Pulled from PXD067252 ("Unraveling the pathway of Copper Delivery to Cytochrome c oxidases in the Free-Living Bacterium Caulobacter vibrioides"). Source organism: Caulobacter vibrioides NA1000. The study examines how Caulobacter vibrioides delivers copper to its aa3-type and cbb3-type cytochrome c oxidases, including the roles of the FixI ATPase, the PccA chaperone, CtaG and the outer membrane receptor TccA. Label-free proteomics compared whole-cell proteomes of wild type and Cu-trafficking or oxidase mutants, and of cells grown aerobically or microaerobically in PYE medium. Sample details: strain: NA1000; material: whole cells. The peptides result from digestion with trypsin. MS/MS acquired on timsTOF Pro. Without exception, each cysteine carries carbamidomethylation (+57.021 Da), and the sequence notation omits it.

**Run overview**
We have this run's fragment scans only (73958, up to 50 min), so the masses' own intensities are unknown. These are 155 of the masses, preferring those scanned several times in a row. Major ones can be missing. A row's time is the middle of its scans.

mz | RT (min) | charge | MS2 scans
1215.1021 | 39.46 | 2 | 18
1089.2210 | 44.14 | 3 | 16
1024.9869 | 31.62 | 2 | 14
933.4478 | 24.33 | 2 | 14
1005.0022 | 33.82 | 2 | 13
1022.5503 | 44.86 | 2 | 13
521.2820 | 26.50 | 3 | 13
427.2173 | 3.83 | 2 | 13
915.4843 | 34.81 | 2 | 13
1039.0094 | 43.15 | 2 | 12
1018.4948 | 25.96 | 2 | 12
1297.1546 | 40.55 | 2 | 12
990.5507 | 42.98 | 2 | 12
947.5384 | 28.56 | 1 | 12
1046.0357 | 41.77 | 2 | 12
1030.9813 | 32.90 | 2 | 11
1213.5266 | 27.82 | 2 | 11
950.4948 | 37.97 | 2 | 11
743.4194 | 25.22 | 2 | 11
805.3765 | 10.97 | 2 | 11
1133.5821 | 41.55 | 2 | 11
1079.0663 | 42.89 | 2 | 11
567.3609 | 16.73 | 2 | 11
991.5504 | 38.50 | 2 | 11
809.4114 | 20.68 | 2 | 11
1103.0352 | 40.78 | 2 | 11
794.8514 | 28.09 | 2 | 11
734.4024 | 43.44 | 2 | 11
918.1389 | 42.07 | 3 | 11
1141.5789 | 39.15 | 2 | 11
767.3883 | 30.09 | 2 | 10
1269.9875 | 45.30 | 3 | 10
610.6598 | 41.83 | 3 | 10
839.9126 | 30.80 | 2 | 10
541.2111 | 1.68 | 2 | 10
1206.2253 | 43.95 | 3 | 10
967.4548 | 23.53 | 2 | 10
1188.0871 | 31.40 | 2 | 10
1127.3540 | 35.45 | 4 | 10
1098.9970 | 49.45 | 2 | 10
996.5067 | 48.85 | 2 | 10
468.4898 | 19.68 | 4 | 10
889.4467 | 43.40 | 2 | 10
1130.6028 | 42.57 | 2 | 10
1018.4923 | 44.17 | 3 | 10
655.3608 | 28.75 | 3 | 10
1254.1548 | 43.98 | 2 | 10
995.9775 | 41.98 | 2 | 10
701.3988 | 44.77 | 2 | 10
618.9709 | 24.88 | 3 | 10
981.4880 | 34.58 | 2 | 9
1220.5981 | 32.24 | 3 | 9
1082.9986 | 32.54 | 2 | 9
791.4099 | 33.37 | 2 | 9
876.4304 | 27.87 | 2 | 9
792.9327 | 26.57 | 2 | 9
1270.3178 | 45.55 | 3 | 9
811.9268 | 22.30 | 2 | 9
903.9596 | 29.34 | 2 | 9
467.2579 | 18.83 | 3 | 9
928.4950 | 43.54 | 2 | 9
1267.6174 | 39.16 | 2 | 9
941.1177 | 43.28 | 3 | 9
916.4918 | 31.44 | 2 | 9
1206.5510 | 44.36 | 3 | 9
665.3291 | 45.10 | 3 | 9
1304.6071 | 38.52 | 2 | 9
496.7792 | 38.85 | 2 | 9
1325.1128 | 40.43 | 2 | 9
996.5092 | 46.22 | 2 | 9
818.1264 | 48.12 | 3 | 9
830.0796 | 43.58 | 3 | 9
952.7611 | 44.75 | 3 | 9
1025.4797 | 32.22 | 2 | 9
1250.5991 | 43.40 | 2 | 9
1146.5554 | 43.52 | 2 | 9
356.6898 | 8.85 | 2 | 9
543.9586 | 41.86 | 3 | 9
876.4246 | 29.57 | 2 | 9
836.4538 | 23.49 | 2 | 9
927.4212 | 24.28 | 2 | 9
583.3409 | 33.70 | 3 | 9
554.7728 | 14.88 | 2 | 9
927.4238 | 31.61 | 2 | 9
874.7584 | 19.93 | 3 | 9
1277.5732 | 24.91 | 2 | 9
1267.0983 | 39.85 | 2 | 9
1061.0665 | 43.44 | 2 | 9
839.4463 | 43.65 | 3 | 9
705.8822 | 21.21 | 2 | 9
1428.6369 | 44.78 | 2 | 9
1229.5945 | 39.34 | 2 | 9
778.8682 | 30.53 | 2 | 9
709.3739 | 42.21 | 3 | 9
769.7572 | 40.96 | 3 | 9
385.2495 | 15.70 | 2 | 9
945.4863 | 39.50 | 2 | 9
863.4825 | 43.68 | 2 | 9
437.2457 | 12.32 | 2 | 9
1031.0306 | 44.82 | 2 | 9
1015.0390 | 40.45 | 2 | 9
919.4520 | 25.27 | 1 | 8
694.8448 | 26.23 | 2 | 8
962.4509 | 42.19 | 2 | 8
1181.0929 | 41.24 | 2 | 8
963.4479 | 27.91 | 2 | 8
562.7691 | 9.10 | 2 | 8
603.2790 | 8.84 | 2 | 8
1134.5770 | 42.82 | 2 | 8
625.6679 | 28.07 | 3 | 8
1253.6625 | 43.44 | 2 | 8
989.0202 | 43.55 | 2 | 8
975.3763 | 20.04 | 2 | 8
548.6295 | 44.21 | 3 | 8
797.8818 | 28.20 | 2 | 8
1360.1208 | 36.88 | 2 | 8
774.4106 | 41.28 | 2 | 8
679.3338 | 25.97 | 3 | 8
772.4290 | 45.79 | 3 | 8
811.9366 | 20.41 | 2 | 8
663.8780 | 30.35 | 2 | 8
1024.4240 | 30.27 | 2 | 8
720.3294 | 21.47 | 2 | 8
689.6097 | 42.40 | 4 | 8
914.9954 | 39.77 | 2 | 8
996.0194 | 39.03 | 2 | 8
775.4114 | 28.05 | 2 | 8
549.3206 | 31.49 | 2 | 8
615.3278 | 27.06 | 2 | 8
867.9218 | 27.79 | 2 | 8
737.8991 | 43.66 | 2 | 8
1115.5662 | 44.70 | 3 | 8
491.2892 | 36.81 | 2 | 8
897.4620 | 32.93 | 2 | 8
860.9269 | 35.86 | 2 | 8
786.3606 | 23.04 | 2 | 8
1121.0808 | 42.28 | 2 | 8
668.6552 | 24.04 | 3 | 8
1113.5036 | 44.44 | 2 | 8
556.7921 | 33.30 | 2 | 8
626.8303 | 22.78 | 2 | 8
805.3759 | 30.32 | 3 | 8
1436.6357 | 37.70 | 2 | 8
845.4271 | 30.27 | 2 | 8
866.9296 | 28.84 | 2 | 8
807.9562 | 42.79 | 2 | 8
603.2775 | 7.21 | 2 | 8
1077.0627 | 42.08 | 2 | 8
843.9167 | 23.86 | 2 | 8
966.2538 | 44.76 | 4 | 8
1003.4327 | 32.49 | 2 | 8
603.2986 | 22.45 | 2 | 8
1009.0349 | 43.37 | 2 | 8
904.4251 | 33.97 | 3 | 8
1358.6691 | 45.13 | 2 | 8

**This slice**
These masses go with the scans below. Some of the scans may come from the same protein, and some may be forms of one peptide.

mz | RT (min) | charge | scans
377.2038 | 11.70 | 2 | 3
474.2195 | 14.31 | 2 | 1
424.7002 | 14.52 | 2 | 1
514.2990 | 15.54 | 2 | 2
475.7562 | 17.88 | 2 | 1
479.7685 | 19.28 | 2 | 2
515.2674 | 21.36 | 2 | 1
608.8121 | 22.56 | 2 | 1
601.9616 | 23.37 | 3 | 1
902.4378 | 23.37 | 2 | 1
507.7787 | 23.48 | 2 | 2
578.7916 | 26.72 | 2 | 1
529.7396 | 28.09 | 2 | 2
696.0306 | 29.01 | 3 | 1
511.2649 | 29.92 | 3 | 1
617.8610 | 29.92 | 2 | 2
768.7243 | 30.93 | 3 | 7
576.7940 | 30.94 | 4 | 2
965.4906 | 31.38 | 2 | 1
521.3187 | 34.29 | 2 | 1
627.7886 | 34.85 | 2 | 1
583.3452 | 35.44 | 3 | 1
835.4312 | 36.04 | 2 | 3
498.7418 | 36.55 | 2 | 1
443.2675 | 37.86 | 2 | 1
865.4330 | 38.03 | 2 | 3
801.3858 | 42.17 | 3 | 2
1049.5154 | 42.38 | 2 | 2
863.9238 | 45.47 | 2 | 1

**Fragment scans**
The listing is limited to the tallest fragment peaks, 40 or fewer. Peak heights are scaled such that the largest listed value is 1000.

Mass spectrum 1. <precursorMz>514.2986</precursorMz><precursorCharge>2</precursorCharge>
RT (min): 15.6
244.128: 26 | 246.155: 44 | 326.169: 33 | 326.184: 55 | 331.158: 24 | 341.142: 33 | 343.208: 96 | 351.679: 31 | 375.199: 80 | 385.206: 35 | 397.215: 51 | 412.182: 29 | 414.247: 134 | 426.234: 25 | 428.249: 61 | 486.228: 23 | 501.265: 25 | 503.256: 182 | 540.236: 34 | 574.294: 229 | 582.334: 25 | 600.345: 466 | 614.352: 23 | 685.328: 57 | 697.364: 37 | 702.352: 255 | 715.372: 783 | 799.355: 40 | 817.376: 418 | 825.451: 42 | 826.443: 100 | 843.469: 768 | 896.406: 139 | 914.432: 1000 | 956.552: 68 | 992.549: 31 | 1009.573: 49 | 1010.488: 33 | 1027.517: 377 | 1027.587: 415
Proposed peptide: AIKDSVAPAR
How sure: secure, 99%
Runners-up: none
Assignments: 244.128 -> int. KD, 246.155 -> y(2)+, 326.184 -> y(3)-NH3+, 331.158 -> int. KDS, 343.208 -> y(3)+, 397.215 -> y(4)-NH3+, 414.247 -> y(4)+, 428.249 -> b(4)+, 582.334 -> y(6)-H2O+, 600.345 -> y(6)+, 614.352 -> b(6)+, 697.364 -> y(7)-H2O+, 715.372 -> y(7)+, 825.451 -> y(8)-H2O+, 826.443 -> y(8)-NH3+, 843.469 -> y(8)+, 956.552 -> y(9)+, 1027.587 -> precursor+
Another precursor seems to contribute: LPDQAQEAR [z=2] - 326.169 -> b(3)+, 375.199 -> y(3)+, 503.256 -> y(4)+, 574.294 -> y(5)+, 702.352 -> y(6)+, 817.376 -> y(7)+, 914.432 -> y(8)+

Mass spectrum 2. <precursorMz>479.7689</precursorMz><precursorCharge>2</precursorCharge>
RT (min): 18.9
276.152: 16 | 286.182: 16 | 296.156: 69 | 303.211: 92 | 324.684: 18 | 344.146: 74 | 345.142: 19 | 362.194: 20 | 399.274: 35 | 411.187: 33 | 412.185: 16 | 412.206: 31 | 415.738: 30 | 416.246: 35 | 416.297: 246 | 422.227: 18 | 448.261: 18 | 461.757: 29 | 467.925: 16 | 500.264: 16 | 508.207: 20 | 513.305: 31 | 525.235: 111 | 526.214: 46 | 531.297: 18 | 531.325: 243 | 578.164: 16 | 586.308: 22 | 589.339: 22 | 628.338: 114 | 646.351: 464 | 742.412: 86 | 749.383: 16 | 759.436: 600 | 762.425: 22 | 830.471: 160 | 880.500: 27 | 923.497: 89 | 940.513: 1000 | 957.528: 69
Proposed peptide: QALDDLKR
How sure: secure, 99%
Runners-up: none
Assignments: 296.156 -> b(3)-NH3+, 303.211 -> y(2)+, 344.146 -> int. LDD, 399.274 -> y(3)-NH3+, 411.187 -> b(4)-NH3+, 415.738 -> y(7)++, 416.297 -> y(3)+, 525.235 -> b(5)-H2O+, 526.214 -> b(5)-NH3+, 531.325 -> y(4)+, 628.338 -> y(5)-H2O+, 646.351 -> y(5)+, 742.412 -> y(6)-NH3+, 759.436 -> y(6)+, 830.471 -> y(7)+

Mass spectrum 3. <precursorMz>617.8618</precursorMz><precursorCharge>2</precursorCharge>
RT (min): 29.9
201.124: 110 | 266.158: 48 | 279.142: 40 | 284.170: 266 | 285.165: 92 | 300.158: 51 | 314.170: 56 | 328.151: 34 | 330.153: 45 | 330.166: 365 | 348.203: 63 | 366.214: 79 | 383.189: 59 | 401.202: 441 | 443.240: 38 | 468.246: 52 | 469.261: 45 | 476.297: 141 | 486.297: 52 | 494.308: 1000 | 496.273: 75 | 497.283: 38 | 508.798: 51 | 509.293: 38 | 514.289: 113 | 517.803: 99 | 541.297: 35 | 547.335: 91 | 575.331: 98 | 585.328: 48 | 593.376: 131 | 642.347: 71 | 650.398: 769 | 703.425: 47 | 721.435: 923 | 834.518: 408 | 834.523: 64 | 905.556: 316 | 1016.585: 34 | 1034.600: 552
Proposed peptide: TVEAIAGVPLHK
How sure: secure, 99%
Runners-up: none
Assignments: 201.124 -> b(2)+, 284.170 -> y(2)+, 314.170 -> int. EAI, 330.166 -> b(3)+, 348.203 -> int. PLH, 383.189 -> b(4)-H2O+, 401.202 -> b(4)+, 476.297 -> y(4)-H2O+, 494.308 -> y(4)+, 496.273 -> b(5)-H2O+, 508.798 -> y(10)-H2O++, 509.293 -> y(10)-NH3++, 514.289 -> b(5)+, 517.803 -> y(10)++, 585.328 -> b(6)+, 593.376 -> y(5)+, 642.347 -> b(7)+, 650.398 -> y(6)+, 721.435 -> y(7)+, 834.518 -> y(8)+, 905.556 -> y(9)+, 1016.585 -> y(10)-H2O+, 1034.600 -> y(10)+

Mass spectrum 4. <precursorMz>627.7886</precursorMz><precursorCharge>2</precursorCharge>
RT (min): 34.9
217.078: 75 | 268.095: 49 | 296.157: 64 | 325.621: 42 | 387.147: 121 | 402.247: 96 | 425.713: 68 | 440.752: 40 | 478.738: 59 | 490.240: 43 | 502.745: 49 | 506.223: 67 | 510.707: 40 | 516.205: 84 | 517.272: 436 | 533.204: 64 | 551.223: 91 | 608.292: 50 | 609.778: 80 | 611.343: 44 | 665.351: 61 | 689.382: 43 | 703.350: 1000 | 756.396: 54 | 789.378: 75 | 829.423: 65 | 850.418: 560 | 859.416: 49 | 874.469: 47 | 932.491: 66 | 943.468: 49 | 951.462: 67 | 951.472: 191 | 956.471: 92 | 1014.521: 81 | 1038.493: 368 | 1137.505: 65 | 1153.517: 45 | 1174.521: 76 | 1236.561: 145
Proposed peptide: TDSTFWDQVR
How sure: secure, 99%
Runners-up: none
Assignments: 217.078 -> b(2)+, 387.147 -> b(4)-H2O+, 402.247 -> y(3)+, 425.713 -> y(6)++, 517.272 -> y(4)+, 703.350 -> y(5)+, 850.418 -> y(6)+, 951.472 -> y(7)+, 1038.493 -> y(8)+, 1153.517 -> y(9)+

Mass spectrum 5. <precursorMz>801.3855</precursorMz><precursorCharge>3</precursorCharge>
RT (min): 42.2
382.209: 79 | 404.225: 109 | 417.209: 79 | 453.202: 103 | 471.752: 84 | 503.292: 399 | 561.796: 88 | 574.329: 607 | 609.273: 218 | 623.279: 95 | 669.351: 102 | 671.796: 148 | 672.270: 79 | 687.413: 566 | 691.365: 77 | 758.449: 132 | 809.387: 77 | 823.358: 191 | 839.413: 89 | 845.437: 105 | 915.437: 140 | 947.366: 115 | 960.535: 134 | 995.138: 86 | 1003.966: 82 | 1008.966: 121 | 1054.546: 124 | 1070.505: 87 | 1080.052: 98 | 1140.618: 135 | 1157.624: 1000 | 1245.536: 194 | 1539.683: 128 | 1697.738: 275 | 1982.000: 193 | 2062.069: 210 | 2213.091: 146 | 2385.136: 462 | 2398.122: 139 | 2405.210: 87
Proposed peptide: AGYEDWSHWLPTNSALAVQTR
How sure: probable, 90%
Runners-up: none
Assignments: 404.225 -> y(3)+, 471.752 -> y(9)-NH3++, 503.292 -> y(4)+, 574.329 -> y(5)+, 623.279 -> b(10)++, 671.796 -> b(11)++, 687.413 -> y(6)+, 758.449 -> y(7)+, 1157.624 -> y(11)+, 1245.536 -> b(10)+, 1539.683 -> b(13)-H2O+, 1697.738 -> b(15)-H2O+, 1982.000 -> y(17)+

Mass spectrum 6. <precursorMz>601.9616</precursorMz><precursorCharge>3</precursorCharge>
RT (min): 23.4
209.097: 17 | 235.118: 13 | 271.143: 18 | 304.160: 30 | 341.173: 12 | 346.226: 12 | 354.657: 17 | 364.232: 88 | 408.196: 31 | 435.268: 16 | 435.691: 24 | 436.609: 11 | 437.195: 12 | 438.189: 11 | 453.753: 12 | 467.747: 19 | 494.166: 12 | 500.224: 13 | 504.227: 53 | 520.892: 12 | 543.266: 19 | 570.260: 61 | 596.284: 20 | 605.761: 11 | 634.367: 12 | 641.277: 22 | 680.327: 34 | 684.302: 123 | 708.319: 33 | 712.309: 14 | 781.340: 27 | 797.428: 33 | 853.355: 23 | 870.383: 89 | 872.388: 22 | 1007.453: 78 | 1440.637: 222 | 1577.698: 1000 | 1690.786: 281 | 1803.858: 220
Proposed peptide: IIHAAQYHWNHEER
How sure: secure, 99%
Runners-up: none
Assignments: 304.160 -> y(2)+, 346.226 -> b(3)-H2O+, 364.232 -> b(3)+, 408.196 -> int. HAAQ, 435.268 -> b(4)+, 435.691 -> y(6)++, 438.189 -> int. HWN, 467.747 -> b(8)++, 500.224 -> int. AQYH, 504.227 -> y(7)++, 570.260 -> y(4)+, 596.284 -> precursor-NH3+++, 634.367 -> b(6)+, 641.277 -> y(9)-NH3++, 684.302 -> y(5)+, 712.309 -> y(11)-NH3++, 797.428 -> b(7)+, 853.355 -> y(6)-NH3+, 870.383 -> y(6)+, 1007.453 -> y(7)+, 1440.637 -> y(11)+, 1577.698 -> y(12)+, 1690.786 -> y(13)+, 1803.858 -> precursor+

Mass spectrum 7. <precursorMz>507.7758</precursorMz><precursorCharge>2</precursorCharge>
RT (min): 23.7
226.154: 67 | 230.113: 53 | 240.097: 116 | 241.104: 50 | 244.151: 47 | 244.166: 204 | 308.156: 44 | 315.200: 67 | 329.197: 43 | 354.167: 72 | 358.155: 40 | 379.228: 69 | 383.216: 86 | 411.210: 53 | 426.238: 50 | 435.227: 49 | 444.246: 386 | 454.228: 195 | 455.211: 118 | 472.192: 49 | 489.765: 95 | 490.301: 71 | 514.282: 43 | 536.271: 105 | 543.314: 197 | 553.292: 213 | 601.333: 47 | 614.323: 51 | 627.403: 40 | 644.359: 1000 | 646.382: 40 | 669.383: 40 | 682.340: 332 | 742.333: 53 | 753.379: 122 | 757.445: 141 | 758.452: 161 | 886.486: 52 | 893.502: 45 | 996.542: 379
Proposed peptide: QEITVEAPK
How sure: secure, 99%
Runners-up: none
Assignments: 226.154 -> y(2)-H2O+, 230.113 -> a(2)+, 240.097 -> b(2)-H2O+, 244.166 -> y(2)+, 315.200 -> y(3)+, 354.167 -> b(3)-NH3+, 379.228 -> y(7)++, 426.238 -> y(4)-H2O+, 444.246 -> y(4)+, 454.228 -> b(4)-H2O+, 455.211 -> b(4)-NH3+, 543.314 -> y(5)+, 553.292 -> b(5)-H2O+, 644.359 -> y(6)+, 682.340 -> b(6)-H2O+, 753.379 -> b(7)-H2O+, 757.445 -> y(7)+, 886.486 -> y(8)+

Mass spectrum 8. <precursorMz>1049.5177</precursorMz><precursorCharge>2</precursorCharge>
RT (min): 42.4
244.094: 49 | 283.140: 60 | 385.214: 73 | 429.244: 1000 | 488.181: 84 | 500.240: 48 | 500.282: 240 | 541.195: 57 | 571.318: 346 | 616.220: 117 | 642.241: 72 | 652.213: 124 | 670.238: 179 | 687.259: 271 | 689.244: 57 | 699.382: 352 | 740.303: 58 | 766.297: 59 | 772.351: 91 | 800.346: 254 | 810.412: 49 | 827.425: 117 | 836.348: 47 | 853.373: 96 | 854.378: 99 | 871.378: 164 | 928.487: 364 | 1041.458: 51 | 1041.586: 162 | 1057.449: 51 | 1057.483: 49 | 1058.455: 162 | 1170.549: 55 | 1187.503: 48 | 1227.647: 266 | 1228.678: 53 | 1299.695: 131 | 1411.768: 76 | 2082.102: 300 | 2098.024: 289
Proposed peptide: DGADQEALAWLTQQAAPNAK
How sure: secure, 99%
Runners-up: none
Assignments: 244.094 -> b(3)+, 283.140 -> int. APN, 429.244 -> y(4)+, 500.282 -> y(5)+, 571.318 -> y(6)+, 616.220 -> b(6)+, 670.238 -> b(7)-NH3+, 687.259 -> b(7)+, 699.382 -> y(7)+, 772.351 -> a(8)+, 800.346 -> b(8)+, 810.412 -> y(8)-NH3+, 827.425 -> y(8)+, 853.373 -> b(9)-H2O+, 854.378 -> b(9)-H2O+ iso1, 871.378 -> b(9)+, 928.487 -> y(9)+, 1041.586 -> y(10)+, 1057.449 -> b(10)+, 1170.549 -> b(11)+, 1227.647 -> y(11)+, 1411.768 -> y(13)+, 2098.024 -> precursor+

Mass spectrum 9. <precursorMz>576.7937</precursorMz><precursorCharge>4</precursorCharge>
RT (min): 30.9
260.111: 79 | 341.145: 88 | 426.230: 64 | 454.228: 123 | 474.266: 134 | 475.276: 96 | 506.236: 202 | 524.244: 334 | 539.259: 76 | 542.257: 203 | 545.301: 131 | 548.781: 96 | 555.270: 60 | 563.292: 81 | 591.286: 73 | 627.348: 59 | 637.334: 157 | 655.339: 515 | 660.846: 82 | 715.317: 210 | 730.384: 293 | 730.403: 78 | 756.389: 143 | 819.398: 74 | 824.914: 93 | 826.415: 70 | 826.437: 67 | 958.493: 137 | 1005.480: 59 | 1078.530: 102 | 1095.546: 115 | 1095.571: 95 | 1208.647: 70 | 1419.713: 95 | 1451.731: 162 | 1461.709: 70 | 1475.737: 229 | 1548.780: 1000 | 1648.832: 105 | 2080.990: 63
Proposed peptide: HTTTTLTPDQIHDIGQAEVAR
How sure: secure, 99%
Runners-up: none
Assignments: 341.145 -> int. PDQ, 454.228 -> int. PDQI, 474.266 -> y(4)+, 524.244 -> b(5)-H2O+, 542.257 -> b(5)+, 545.301 -> y(5)+, 591.286 -> int. PDQIH, 627.348 -> a(6)+, 637.334 -> b(6)-H2O+, 655.339 -> b(6)+, 730.384 -> y(7)+, 756.389 -> b(7)+, 826.437 -> y(8)-NH3+, 958.493 -> y(9)+, 1078.530 -> b(10)-H2O+, 1095.546 -> y(10)+, 1208.647 -> y(11)+, 1451.731 -> y(13)+, 1461.709 -> b(13)+, 1548.780 -> y(14)+

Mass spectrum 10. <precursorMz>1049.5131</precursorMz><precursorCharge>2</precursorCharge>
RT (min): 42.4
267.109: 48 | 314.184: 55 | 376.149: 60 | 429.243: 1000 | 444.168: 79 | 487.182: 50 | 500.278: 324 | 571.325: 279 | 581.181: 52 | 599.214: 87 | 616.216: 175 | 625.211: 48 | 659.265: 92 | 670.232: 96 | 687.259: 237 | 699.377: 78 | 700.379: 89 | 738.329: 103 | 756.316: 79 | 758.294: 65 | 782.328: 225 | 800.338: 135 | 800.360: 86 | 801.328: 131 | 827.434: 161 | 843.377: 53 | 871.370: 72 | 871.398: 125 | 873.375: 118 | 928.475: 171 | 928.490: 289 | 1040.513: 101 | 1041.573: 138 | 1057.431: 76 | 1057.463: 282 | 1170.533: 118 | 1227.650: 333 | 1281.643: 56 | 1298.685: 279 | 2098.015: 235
The same precursor as scan 8 and at about the same time. The peaks in common include scan 8's y(4)+, y(5)+, y(6)+, y(7)+, y(8)+, y(9)+, y(10)+ and y(11)+.
Proposed peptide: DGADQEALAWLTQQAAPNAK
How sure: secure, 99%
Runners-up: none
Assignments: 314.184 -> y(3)-H2O+, 429.243 -> y(4)+, 487.182 -> b(5)+, 500.278 -> y(5)+, 571.325 -> y(6)+, 616.216 -> b(6)+, 659.265 -> a(7)+, 670.232 -> b(7)-NH3+, 687.259 -> b(7)+, 699.377 -> y(7)+, 782.328 -> b(8)-H2O+, 800.338 -> b(8)+, 827.434 -> y(8)+, 871.370 -> b(9)+, 928.490 -> y(9)+, 1040.513 -> precursor-H2O++, 1041.573 -> y(10)+, 1057.463 -> b(10)+, 1170.533 -> b(11)+, 1227.650 -> y(11)+, 1281.643 -> y(12)-NH3+, 1298.685 -> y(12)+, 2098.015 -> precursor+

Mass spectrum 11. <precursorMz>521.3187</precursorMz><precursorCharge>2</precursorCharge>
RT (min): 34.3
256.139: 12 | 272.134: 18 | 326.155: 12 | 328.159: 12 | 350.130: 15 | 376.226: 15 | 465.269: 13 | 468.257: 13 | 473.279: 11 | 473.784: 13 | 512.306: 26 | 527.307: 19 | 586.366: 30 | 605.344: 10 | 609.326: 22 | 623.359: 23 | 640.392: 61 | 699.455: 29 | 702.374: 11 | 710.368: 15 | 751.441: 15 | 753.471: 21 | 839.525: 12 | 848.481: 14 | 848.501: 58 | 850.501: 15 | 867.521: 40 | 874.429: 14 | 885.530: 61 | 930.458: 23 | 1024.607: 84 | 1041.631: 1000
Proposed peptide: RWIALLNR
How sure: secure, 99%
Runners-up: none
Assignments: 272.134 -> y(2)-NH3+, 527.307 -> b(4)+, 586.366 -> y(5)+, 623.359 -> b(5)-NH3+, 640.392 -> b(5)+, 699.455 -> y(6)+, 753.471 -> b(6)+, 839.525 -> a(7)+, 850.501 -> b(7)-NH3+, 867.521 -> b(7)+, 885.530 -> y(7)+, 1041.631 -> precursor+

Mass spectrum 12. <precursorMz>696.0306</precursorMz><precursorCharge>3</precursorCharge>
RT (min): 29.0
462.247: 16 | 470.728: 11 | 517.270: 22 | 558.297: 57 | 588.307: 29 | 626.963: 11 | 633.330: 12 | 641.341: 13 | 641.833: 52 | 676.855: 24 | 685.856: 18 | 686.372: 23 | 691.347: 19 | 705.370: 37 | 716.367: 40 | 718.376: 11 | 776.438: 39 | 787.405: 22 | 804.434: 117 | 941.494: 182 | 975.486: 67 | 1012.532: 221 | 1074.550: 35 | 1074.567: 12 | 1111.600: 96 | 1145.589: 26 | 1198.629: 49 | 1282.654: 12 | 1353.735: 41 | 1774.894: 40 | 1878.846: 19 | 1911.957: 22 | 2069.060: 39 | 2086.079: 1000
Proposed peptide: RGVSTGFVHAVSTAQAVQDR
How sure: secure, 99%
Runners-up: none
Assignments: 462.247 -> b(9)-H2O++, 517.270 -> y(4)+, 558.297 -> b(6)+, 588.307 -> y(5)+, 641.341 -> b(13)-H2O++, 641.833 -> y(12)++, 676.855 -> b(14)-H2O++, 685.856 -> b(14)++, 705.370 -> b(7)+, 716.367 -> y(6)+, 776.438 -> a(8)+, 787.405 -> y(7)+, 804.434 -> b(8)+, 941.494 -> b(9)+, 975.486 -> y(9)+, 1012.532 -> b(10)+, 1074.550 -> y(10)+, 1111.600 -> b(11)+, 1145.589 -> y(11)+, 1198.629 -> b(12)+, 1282.654 -> y(12)+, 1911.957 -> b(19)+, 2086.079 -> precursor+

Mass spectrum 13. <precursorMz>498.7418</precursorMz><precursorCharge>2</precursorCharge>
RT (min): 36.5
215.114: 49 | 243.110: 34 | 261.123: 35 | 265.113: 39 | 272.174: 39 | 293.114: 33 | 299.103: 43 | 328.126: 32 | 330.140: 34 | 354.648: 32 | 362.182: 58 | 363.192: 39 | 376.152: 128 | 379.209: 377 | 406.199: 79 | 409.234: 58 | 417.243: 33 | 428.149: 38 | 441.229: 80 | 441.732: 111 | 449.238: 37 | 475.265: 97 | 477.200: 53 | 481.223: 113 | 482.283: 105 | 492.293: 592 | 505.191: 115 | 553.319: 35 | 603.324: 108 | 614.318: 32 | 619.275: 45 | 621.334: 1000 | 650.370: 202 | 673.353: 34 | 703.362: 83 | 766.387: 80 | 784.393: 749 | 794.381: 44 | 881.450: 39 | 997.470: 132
Proposed peptide: DPYELFGR
How sure: secure, 99%
Runners-up: none
Assignments: 215.114 -> y(2)-NH3+, 261.123 -> int. PY, 293.114 -> int. YE, 362.182 -> y(3)-NH3+, 376.152 -> b(3)+, 379.209 -> y(3)+, 406.199 -> int. YEL, 441.229 -> y(7)++, 475.265 -> y(4)-NH3+, 477.200 -> a(4)+, 492.293 -> y(4)+, 505.191 -> b(4)+, 603.324 -> y(5)-H2O+, 621.334 -> y(5)+, 766.387 -> y(6)-H2O+, 784.393 -> y(6)+, 881.450 -> y(7)+

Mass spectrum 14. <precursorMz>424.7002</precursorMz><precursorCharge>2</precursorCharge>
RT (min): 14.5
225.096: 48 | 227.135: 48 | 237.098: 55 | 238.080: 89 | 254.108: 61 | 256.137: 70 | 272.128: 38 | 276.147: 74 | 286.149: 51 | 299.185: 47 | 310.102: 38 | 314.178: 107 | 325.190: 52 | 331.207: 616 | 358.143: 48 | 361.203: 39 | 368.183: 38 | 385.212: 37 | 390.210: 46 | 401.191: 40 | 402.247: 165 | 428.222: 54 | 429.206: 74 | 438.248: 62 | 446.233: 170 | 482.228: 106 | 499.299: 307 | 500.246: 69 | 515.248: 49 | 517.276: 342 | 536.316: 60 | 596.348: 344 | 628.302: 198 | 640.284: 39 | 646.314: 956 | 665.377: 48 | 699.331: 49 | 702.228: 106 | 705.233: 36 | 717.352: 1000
Proposed peptide: MAEADGVR
How sure: secure, 99%
Runners-up: none
Assignments: 314.178 -> y(3)-NH3+, 331.207 -> y(3)+, 428.222 -> y(4)-H2O+, 429.206 -> y(4)-NH3+, 446.233 -> y(4)+, 500.246 -> y(5)-NH3+, 517.276 -> y(5)+, 628.302 -> y(6)-H2O+, 646.314 -> y(6)+, 699.331 -> y(7)-H2O+, 717.352 -> y(7)+

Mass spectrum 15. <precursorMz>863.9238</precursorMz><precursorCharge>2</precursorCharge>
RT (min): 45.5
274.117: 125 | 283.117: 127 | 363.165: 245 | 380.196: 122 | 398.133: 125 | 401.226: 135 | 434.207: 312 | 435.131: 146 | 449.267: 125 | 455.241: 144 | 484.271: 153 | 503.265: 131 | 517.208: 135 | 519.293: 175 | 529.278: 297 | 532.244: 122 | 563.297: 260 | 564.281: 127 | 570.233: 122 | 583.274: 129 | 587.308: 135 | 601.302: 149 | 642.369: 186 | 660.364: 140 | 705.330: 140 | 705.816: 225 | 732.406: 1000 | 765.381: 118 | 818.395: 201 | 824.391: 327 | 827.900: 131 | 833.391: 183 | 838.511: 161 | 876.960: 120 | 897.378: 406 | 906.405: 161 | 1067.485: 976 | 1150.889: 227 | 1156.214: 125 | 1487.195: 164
Proposed peptide: TFNALLGIDEAEFMR
How sure: probable, 90%
Runners-up: none
Assignments: 363.165 -> b(3)+, 434.207 -> b(4)+, 529.278 -> b(5)-H2O+, 642.369 -> b(6)-H2O+, 660.364 -> b(6)+, 897.378 -> y(7)+, 1067.485 -> y(9)+

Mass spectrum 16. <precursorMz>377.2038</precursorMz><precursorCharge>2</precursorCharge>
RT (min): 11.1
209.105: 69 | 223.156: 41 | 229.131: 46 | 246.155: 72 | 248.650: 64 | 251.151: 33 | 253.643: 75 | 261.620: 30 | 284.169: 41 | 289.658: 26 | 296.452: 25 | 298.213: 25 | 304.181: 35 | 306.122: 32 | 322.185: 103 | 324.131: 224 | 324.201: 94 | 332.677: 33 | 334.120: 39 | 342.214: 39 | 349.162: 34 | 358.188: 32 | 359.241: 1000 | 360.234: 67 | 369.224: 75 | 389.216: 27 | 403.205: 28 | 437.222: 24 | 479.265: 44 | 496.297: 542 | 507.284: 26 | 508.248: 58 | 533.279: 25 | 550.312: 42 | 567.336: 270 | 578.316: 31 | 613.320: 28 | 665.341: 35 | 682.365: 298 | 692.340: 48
Proposed peptide: ADHALAR
How sure: secure, 99%
Runners-up: none
Assignments: 209.105 -> int. HA, 229.131 -> y(2)-NH3+, 246.155 -> y(2)+, 284.169 -> y(5)++, 306.122 -> b(3)-H2O+, 322.185 -> int. HAL, 324.131 -> b(3)+, 332.677 -> y(6)-H2O++, 342.214 -> y(3)-NH3+, 359.241 -> y(3)+, 508.248 -> b(5)+, 550.312 -> y(5)-NH3+, 567.336 -> y(5)+, 665.341 -> y(6)-NH3+, 682.365 -> y(6)+

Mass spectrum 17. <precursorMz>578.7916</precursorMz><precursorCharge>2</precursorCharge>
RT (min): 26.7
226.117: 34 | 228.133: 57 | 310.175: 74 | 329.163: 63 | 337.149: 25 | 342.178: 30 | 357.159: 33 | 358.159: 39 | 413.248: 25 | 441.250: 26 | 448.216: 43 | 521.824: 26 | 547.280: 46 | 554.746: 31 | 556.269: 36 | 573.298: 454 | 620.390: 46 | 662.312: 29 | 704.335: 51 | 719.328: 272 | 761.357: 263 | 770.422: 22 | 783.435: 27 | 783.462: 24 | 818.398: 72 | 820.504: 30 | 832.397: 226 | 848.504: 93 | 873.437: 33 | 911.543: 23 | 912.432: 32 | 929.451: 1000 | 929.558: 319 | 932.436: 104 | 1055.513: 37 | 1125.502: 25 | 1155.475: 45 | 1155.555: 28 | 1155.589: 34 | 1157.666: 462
Proposed peptide: NLPAGMPEATR
How sure: secure, 99%
Runners-up: none
Assignments: 226.117 -> int. PAG, 228.133 -> b(2)+, 357.159 -> int. PAGM, 556.269 -> y(5)-NH3+, 573.298 -> y(5)+, 704.335 -> y(6)+, 761.357 -> y(7)+, 832.397 -> y(8)+, 912.432 -> y(9)-NH3+, 929.451 -> y(9)+

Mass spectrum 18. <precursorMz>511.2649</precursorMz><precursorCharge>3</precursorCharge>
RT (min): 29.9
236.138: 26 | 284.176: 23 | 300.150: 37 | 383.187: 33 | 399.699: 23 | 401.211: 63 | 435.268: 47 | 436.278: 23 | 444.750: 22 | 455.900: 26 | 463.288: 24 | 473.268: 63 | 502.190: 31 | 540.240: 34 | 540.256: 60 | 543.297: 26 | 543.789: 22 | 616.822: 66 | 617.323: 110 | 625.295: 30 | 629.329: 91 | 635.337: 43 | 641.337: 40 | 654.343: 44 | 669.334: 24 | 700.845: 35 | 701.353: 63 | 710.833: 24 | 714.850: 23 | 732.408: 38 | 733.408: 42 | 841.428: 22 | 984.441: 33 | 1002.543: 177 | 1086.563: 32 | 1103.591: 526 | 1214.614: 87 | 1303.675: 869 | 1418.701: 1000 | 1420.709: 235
Proposed peptide: LDAETGGRPAELFR
How sure: secure, 99%
Runners-up: none
Assignments: 300.150 -> b(3)+, 435.268 -> y(3)+, 444.750 -> y(7)++, 473.268 -> y(8)++, 540.256 -> b(11)-H2O++, 543.297 -> y(10)-H2O++, 543.789 -> y(10)-NH3++, 616.822 -> y(11)++, 700.845 -> y(13)-H2O++, 701.353 -> y(13)-NH3++, 732.408 -> y(6)+, 1002.543 -> y(9)+, 1086.563 -> y(10)-NH3+, 1103.591 -> y(10)+, 1214.614 -> y(11)-H2O+, 1303.675 -> y(12)+, 1418.701 -> y(13)+

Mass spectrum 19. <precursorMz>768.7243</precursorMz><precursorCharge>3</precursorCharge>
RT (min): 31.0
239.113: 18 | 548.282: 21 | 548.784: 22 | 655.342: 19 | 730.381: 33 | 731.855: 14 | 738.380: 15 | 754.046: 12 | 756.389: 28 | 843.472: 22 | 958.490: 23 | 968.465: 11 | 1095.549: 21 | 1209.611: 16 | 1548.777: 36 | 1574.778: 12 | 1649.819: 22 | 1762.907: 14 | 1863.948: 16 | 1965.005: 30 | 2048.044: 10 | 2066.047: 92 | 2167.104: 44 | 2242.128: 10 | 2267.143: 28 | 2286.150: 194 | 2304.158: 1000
The same neutral mass as scan 9, in a different charge state and at about the same time. Recurring here: that scan's b(6)+, b(7)+, y(7)+, y(9)+, y(10)+ and y(14)+.
Proposed peptide: HTTTTLTPDQIHDIGQAEVAR
How sure: secure, 99%
Runners-up: none
Assignments: 239.113 -> b(2)+, 548.282 -> y(10)++, 548.784 -> y(10)++ iso1, 655.342 -> b(6)+, 730.381 -> y(7)+, 738.380 -> b(7)-H2O+, 756.389 -> b(7)+, 843.472 -> y(8)+, 958.490 -> y(9)+, 968.465 -> b(9)+, 1095.549 -> y(10)+, 1209.611 -> b(11)+, 1548.777 -> y(14)+, 1574.778 -> b(14)+, 1649.819 -> y(15)+, 1762.907 -> y(16)+, 1863.948 -> y(17)+, 1965.005 -> y(18)+, 2048.044 -> y(19)-H2O+, 2066.047 -> y(19)+, 2167.104 -> y(20)+, 2304.158 -> precursor+

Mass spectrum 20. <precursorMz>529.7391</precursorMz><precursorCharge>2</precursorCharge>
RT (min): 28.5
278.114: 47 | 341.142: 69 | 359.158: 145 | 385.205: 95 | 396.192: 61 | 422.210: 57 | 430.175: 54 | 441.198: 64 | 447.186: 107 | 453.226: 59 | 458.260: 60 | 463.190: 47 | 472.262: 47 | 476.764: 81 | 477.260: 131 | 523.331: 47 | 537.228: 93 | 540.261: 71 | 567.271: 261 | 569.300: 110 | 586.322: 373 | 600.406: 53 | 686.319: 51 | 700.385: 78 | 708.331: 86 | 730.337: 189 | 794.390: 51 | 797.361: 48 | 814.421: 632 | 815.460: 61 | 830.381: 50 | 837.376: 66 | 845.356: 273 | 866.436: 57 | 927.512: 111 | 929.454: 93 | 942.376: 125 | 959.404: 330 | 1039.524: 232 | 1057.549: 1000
Proposed peptide: VNDYNFMR
How sure: secure, 99%
Runners-up: none
Assignments: 453.226 -> y(3)+, 567.271 -> y(4)+, 730.337 -> y(5)+, 845.356 -> y(6)+, 942.376 -> y(7)-NH3+, 959.404 -> y(7)+

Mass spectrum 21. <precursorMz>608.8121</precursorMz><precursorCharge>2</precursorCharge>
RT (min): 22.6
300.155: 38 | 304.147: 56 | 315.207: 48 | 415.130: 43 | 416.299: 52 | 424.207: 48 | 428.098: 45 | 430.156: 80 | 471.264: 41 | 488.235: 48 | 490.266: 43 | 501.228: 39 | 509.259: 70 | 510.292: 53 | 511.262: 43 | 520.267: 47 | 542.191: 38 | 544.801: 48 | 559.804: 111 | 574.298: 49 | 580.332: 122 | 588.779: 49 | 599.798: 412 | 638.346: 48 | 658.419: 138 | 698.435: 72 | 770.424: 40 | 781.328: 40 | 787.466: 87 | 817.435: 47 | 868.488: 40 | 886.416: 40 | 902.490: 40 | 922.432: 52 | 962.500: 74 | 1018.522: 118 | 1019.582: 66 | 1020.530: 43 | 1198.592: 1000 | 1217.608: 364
Proposed peptide: QADDELEKIR
How sure: secure, 99%
Runners-up: none
Assignments: 416.299 -> y(3)+, 430.156 -> b(4)+, 509.259 -> y(8)++, 599.798 -> precursor-H2O++, 658.419 -> y(5)+, 787.466 -> y(6)+, 902.490 -> y(7)+

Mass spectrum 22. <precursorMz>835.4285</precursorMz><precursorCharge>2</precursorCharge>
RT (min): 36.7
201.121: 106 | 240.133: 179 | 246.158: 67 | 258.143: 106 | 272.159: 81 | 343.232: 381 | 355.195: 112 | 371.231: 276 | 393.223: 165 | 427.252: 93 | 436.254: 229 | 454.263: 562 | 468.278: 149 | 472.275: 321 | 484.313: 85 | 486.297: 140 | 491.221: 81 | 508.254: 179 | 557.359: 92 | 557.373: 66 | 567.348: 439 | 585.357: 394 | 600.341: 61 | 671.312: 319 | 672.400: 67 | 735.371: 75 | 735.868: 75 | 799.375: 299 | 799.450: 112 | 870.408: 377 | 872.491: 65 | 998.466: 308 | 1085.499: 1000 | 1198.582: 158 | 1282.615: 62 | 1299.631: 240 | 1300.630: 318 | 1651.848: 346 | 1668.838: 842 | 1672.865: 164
Proposed peptide: VTGITISQAQYDFAR
How sure: secure, 99%
Runners-up: none
Assignments: 201.121 -> b(2)+, 240.133 -> b(3)-H2O+, 246.158 -> y(2)+, 258.143 -> b(3)+, 272.159 -> int. TGI, 343.232 -> a(4)+, 371.231 -> b(4)+, 393.223 -> y(3)+, 454.263 -> b(5)-H2O+, 472.275 -> b(5)+, 491.221 -> y(4)-NH3+, 508.254 -> y(4)+, 567.348 -> b(6)-H2O+, 585.357 -> b(6)+, 671.312 -> y(5)+, 672.400 -> b(7)+, 735.371 -> y(13)++, 735.868 -> y(13)++ iso1, 799.375 -> y(6)+, 870.408 -> y(7)+, 998.466 -> y(8)+, 1085.499 -> y(9)+, 1198.582 -> y(10)+, 1282.615 -> y(11)-NH3+, 1299.631 -> y(11)+, 1300.630 -> y(11)+ iso1

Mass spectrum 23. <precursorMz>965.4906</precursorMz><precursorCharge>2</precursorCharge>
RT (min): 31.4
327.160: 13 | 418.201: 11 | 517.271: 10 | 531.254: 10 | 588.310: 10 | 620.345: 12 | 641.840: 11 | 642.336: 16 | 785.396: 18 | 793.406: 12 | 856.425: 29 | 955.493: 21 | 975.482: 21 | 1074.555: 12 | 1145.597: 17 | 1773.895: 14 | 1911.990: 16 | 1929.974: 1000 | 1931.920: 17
Against scan 12, this peptide measures about 156.10 Da lighter. Shared peaks include that scan's y(4)+, y(5)+, y(9)+, y(10)+, y(11)+ and y(12)++. Moved by the same mass: scan 12's b(9)+ to 785.396 (b(8)+ here), b(10)+ to 856.425 (b(9)+ here), b(11)+ to 955.493 (b(10)+ here).
Proposed peptide: GVSTGFVHAVSTAQAVQDR
How sure: secure, 99%
Runners-up: none
Assignments: 327.160 -> b(4)-H2O+, 418.201 -> y(3)+, 517.271 -> y(4)+, 531.254 -> b(6)-H2O+, 588.310 -> y(5)+, 641.840 -> y(12)++, 642.336 -> y(12)++ iso1, 785.396 -> b(8)+, 793.406 -> y(15)++, 856.425 -> b(9)+, 955.493 -> b(10)+, 975.482 -> y(9)+, 1074.555 -> y(10)+, 1145.597 -> y(11)+, 1773.895 -> y(17)+, 1929.974 -> precursor+

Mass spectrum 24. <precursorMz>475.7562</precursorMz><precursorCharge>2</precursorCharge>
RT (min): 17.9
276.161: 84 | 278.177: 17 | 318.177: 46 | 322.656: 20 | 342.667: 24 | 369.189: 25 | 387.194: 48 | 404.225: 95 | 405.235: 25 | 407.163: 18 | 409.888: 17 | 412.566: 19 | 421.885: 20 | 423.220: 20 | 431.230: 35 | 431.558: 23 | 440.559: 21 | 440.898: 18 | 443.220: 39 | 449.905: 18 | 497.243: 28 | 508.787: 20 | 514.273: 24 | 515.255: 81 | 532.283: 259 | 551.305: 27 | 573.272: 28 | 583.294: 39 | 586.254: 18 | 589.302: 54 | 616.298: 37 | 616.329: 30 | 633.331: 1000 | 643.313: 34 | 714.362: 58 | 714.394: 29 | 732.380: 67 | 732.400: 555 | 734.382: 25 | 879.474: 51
Proposed peptide: AFVTQQTR
How sure: secure, 99%
Runners-up: none
Assignments: 318.177 -> b(3)+, 387.194 -> y(3)-NH3+, 404.225 -> y(3)+, 431.230 -> y(7)-H2O++, 514.273 -> y(4)-H2O+, 515.255 -> y(4)-NH3+, 532.283 -> y(4)+, 616.298 -> y(5)-NH3+, 633.331 -> y(5)+, 714.394 -> y(6)-H2O+, 732.400 -> y(6)+, 879.474 -> y(7)+

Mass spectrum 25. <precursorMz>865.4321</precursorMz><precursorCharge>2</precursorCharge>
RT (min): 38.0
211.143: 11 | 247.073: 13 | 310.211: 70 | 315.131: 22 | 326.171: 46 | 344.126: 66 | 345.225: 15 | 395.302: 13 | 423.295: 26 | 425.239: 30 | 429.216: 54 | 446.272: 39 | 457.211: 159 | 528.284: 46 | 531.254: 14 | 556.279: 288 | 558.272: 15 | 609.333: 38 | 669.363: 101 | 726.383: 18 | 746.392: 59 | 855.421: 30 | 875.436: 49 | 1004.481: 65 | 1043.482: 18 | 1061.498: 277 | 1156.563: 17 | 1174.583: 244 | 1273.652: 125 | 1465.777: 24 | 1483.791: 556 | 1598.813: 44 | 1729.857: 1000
Proposed peptide: no peptide assigned

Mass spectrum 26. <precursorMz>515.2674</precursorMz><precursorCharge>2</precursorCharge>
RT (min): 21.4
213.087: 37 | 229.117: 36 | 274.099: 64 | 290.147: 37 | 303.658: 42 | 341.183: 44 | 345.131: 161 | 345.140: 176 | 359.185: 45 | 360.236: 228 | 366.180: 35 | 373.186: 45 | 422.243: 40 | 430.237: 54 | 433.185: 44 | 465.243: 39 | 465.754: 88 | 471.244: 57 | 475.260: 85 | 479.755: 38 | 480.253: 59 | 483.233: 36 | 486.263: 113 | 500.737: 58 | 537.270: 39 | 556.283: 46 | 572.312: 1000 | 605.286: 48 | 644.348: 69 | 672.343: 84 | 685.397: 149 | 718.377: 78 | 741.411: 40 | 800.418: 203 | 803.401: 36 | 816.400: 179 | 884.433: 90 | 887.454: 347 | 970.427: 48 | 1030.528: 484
Proposed peptide: AASDLPDGKR
How sure: secure, 99%
Runners-up: none
Assignments: 213.087 -> int. PD, 229.117 -> int. DL, 345.140 -> b(4)+, 360.236 -> y(3)+, 475.260 -> y(4)+, 479.755 -> y(9)++, 537.270 -> b(6)-H2O+, 572.312 -> y(5)+, 685.397 -> y(6)+, 800.418 -> y(7)+, 887.454 -> y(8)+

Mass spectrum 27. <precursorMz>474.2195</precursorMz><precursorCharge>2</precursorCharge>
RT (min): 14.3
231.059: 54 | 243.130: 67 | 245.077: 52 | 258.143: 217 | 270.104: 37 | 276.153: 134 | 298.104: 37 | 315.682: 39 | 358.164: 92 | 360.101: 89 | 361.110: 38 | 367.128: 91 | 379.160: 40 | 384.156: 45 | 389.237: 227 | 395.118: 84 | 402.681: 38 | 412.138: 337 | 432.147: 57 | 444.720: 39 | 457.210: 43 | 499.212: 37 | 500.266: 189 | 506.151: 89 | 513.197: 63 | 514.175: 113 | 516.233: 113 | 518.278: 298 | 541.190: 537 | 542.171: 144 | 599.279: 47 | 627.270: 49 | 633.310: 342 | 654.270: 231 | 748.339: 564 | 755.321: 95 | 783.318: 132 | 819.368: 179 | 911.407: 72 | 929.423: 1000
Compared with scan 21, the neutral mass is about 269.19 Da lighter. Shifted by that mass: scan 21's y(5)+ to 389.237 (y(3)+ here), y(6)+ to 518.278 (y(4)+ here), y(7)+ to 633.310 (y(5)+ here).
Proposed peptide: QADDELEK
How sure: secure, 99%
Runners-up: none
Assignments: 231.059 -> int. DD, 243.130 -> int. EL, 245.077 -> int. DE, 258.143 -> y(2)-H2O+, 276.153 -> y(2)+, 298.104 -> b(3)-NH3+, 360.101 -> int. DDE, 389.237 -> y(3)+, 412.138 -> b(4)-H2O+, 500.266 -> y(4)-H2O+, 518.278 -> y(4)+, 541.190 -> b(5)-H2O+, 542.171 -> b(5)-NH3+, 633.310 -> y(5)+, 654.270 -> b(6)-H2O+, 748.339 -> y(6)+, 783.318 -> b(7)-H2O+, 819.368 -> y(7)+

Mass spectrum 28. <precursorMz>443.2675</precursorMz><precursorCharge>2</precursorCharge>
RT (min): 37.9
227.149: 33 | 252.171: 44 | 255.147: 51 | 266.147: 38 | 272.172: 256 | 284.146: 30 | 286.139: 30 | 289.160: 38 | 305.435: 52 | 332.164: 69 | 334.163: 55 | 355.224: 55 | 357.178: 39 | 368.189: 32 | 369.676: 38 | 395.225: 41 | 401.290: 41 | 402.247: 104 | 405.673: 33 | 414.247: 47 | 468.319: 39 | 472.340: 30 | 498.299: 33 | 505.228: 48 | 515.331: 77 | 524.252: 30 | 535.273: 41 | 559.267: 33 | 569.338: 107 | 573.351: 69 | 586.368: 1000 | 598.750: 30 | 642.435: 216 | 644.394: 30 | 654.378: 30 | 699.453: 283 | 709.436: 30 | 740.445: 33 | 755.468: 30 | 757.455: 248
Proposed peptide: WIALLNR
How sure: secure, 99%
Runners-up: none
Assignments: 289.160 -> y(2)+, 402.247 -> y(3)+, 498.299 -> y(4)-NH3+, 515.331 -> y(4)+, 569.338 -> y(5)-NH3+, 586.368 -> y(5)+, 699.453 -> y(6)+

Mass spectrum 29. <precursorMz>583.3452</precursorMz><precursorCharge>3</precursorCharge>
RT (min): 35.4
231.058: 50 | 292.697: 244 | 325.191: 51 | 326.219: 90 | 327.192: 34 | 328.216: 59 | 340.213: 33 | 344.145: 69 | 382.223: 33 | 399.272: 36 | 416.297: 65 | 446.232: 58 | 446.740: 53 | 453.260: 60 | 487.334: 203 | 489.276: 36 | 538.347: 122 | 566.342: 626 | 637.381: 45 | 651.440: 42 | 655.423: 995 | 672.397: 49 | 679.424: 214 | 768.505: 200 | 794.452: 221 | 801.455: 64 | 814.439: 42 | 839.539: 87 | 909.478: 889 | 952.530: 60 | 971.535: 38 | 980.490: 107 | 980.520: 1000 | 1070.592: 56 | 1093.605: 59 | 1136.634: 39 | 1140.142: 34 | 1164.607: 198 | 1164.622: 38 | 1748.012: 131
Proposed peptide: AGRPALLDDAIAPALKR
How sure: secure, 99%
Runners-up: none
Assignments: 292.697 -> y(5)++, 328.216 -> y(6)++, 340.213 -> b(7)++, 344.145 -> int. LDD, 382.223 -> b(4)+, 399.272 -> y(3)-NH3+, 416.297 -> y(3)+, 446.232 -> b(9)-H2O++, 453.260 -> b(5)+, 487.334 -> y(4)+, 538.347 -> a(6)+, 566.342 -> b(6)+, 655.423 -> y(6)+, 679.424 -> b(7)+, 768.505 -> y(7)+, 794.452 -> b(8)+, 839.539 -> y(8)+, 909.478 -> b(9)+, 980.520 -> b(10)+, 1093.605 -> b(11)+, 1136.634 -> a(12)+, 1164.622 -> b(12)+, 1748.012 -> precursor+

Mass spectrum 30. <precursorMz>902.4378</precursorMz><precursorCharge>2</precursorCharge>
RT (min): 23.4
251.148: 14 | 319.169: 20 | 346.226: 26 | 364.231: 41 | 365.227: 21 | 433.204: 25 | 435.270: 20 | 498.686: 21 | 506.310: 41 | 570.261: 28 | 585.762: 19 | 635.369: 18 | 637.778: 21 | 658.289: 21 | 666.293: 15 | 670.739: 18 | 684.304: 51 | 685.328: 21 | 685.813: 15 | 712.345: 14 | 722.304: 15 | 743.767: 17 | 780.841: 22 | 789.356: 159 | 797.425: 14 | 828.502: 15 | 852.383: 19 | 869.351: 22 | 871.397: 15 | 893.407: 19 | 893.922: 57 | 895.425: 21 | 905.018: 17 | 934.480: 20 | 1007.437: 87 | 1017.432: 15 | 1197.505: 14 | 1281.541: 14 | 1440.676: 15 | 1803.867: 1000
Same neutral mass as scan 6, at another charge and at about the same time. Shared peaks include that scan's b(3)+, b(4)+, b(7)+, y(4)+, y(5)+ and y(7)+.
Proposed peptide: IIHAAQYHWNHEER
How sure: secure, 99%
Runners-up: none
Assignments: 346.226 -> b(3)-H2O+, 364.231 -> b(3)+, 433.204 -> y(3)+, 435.270 -> b(4)+, 506.310 -> b(5)+, 570.261 -> y(4)+, 585.762 -> y(8)++, 666.293 -> y(5)-H2O+, 684.304 -> y(5)+, 780.841 -> y(12)-NH3++, 789.356 -> y(12)++, 797.425 -> b(7)+, 852.383 -> y(6)-H2O+, 893.922 -> precursor-NH3++, 934.480 -> b(8)+, 1007.437 -> y(7)+, 1281.541 -> y(9)-NH3+, 1803.867 -> precursor+

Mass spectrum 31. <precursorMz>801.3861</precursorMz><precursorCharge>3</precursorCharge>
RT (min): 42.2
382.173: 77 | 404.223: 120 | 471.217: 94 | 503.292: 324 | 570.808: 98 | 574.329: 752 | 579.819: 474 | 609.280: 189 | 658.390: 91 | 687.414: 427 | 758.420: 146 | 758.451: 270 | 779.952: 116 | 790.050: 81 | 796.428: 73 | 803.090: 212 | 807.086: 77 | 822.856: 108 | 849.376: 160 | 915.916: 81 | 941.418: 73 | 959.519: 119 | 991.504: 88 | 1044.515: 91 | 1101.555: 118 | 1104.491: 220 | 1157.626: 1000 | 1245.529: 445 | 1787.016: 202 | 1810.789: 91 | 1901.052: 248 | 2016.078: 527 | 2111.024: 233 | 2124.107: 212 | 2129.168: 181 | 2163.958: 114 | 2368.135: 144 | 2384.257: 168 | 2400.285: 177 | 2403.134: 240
Same precursor as scan 5 and at about the same time. The peaks in common include that scan's b(10)+, y(3)+, y(4)+, y(5)+, y(6)+, y(7)+ and y(11)+.
Proposed peptide: AGYEDWSHWLPTNSALAVQTR
How sure: probable, 90%
Runners-up: none
Assignments: 404.223 -> y(3)+, 471.217 -> int. PTNSA, 503.292 -> y(4)+, 570.808 -> y(11)-NH3++, 574.329 -> y(5)+, 687.414 -> y(6)+, 758.451 -> y(7)+, 822.856 -> b(14)++, 849.376 -> b(15)-H2O++, 941.418 -> b(17)-H2O++, 959.519 -> y(9)+, 991.504 -> y(17)++, 1157.626 -> y(11)+, 1245.529 -> b(10)+, 2111.024 -> y(18)+

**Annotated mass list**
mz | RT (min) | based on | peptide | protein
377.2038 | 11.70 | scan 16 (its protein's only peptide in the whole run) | ADHALAR | oppA (rests on one peptide)
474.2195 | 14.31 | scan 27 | QADDELEK | Tryptophan halogenase (A0A0H3C8I7)
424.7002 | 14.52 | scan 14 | MAEADGVR | Tryptophan halogenase (A0A0H3C8I7)
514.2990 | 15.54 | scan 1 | AIKDSVAPAR | Conserved hypothetical cytosolic protein (A0A0H3C8N6)
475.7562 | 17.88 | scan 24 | AFVTQQTR | NrtR DNA-binding winged helix domain-containing protein (A0A0H3C851)
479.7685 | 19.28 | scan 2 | QALDDLKR | Tryptophan halogenase (A0A0H3C8I7)
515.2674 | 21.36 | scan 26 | AASDLPDGKR | Conserved hypothetical cytosolic protein (A0A0H3C8N6)
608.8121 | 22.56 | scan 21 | QADDELEKIR | Tryptophan halogenase (A0A0H3C8I7)
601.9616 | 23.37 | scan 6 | IIHAAQYHWNHEER | Uncharacterized protein (A0A0H3C3P6)
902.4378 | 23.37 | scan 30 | IIHAAQYHWNHEER | Uncharacterized protein (A0A0H3C3P6)
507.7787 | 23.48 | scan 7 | QEITVEAPK | tatB
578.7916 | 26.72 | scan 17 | NLPAGMPEATR | Conserved hypothetical cytosolic protein (A0A0H3C8N6)
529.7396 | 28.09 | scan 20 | VNDYNFMR | Cyclopropane-fatty-acyl-phospholipid synthase (A0A0H3C6R6)
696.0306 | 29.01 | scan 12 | RGVSTGFVHAVSTAQAVQDR | Conserved hypothetical cytosolic protein (A0A0H3C8N6)
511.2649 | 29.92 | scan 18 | LDAETGGRPAELFR | NrtR DNA-binding winged helix domain-containing protein (A0A0H3C851)
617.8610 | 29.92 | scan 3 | TVEAIAGVPLHK | NrtR DNA-binding winged helix domain-containing protein (A0A0H3C851)
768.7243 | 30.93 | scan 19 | HTTTTLTPDQIHDIGQAEVAR | Conserved hypothetical cytosolic protein (A0A0H3C8N6)
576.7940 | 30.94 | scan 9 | HTTTTLTPDQIHDIGQAEVAR | Conserved hypothetical cytosolic protein (A0A0H3C8N6)
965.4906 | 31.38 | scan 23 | GVSTGFVHAVSTAQAVQDR | Conserved hypothetical cytosolic protein (A0A0H3C8N6)
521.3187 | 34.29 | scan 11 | RWIALLNR | Conserved hypothetical cytosolic protein (A0A0H3C8N6)
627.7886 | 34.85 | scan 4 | TDSTFWDQVR | Tryptophan halogenase (A0A0H3C8I7)
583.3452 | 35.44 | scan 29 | AGRPALLDDAIAPALKR | NrtR DNA-binding winged helix domain-containing protein (A0A0H3C851)
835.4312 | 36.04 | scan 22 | VTGITISQAQYDFAR | Cyclopropane-fatty-acyl-phospholipid synthase (A0A0H3C6R6)
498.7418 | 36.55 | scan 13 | DPYELFGR | Conserved hypothetical cytosolic protein (A0A0H3C8N6)
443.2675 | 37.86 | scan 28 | WIALLNR | Conserved hypothetical cytosolic protein (A0A0H3C8N6)
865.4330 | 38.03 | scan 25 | not assigned | -
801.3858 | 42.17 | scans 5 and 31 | AGYEDWSHWLPTNSALAVQTR | Tryptophan halogenase (A0A0H3C8I7)
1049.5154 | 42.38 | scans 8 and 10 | DGADQEALAWLTQQAAPNAK | rutA
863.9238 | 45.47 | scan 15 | TFNALLGIDEAEFMR | Tryptophan halogenase (A0A0H3C8I7)

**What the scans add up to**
- Scans 1, 9, 11, 12, 13, 17, 19, 23, 26 and 28: 9 peptides of Conserved hypothetical cytosolic protein (CCNA_01109, A0A0H3C8N6). These scans cover residues 149-156, 170-189, 209-219, 229-238, 258-267, 276-296 and 465-472 of its 596 residues.
- Scans 2, 4, 5, 14, 15, 21, 27 and 31: 7 peptides of Tryptophan halogenase (CCNA_01054, A0A0H3C8I7). These scans cover residues 58-72, 167-174, 225-245, 371-380, 393-402 and 464-471 of its 499 residues.
- Scans 3, 18, 24 and 29: 4 peptides of NrtR DNA-binding winged helix domain-containing protein (CCNA_01517, A0A0H3C851). These scans cover residues 77-84, 151-167, 278-289 and 308-321 of its 342 residues.
- Scans 20 and 22: 2 peptides of Cyclopropane-fatty-acyl-phospholipid synthase (CCNA_01494, A0A0H3C6R6). These scans cover residues 68-75 and 223-237 of its 413 residues.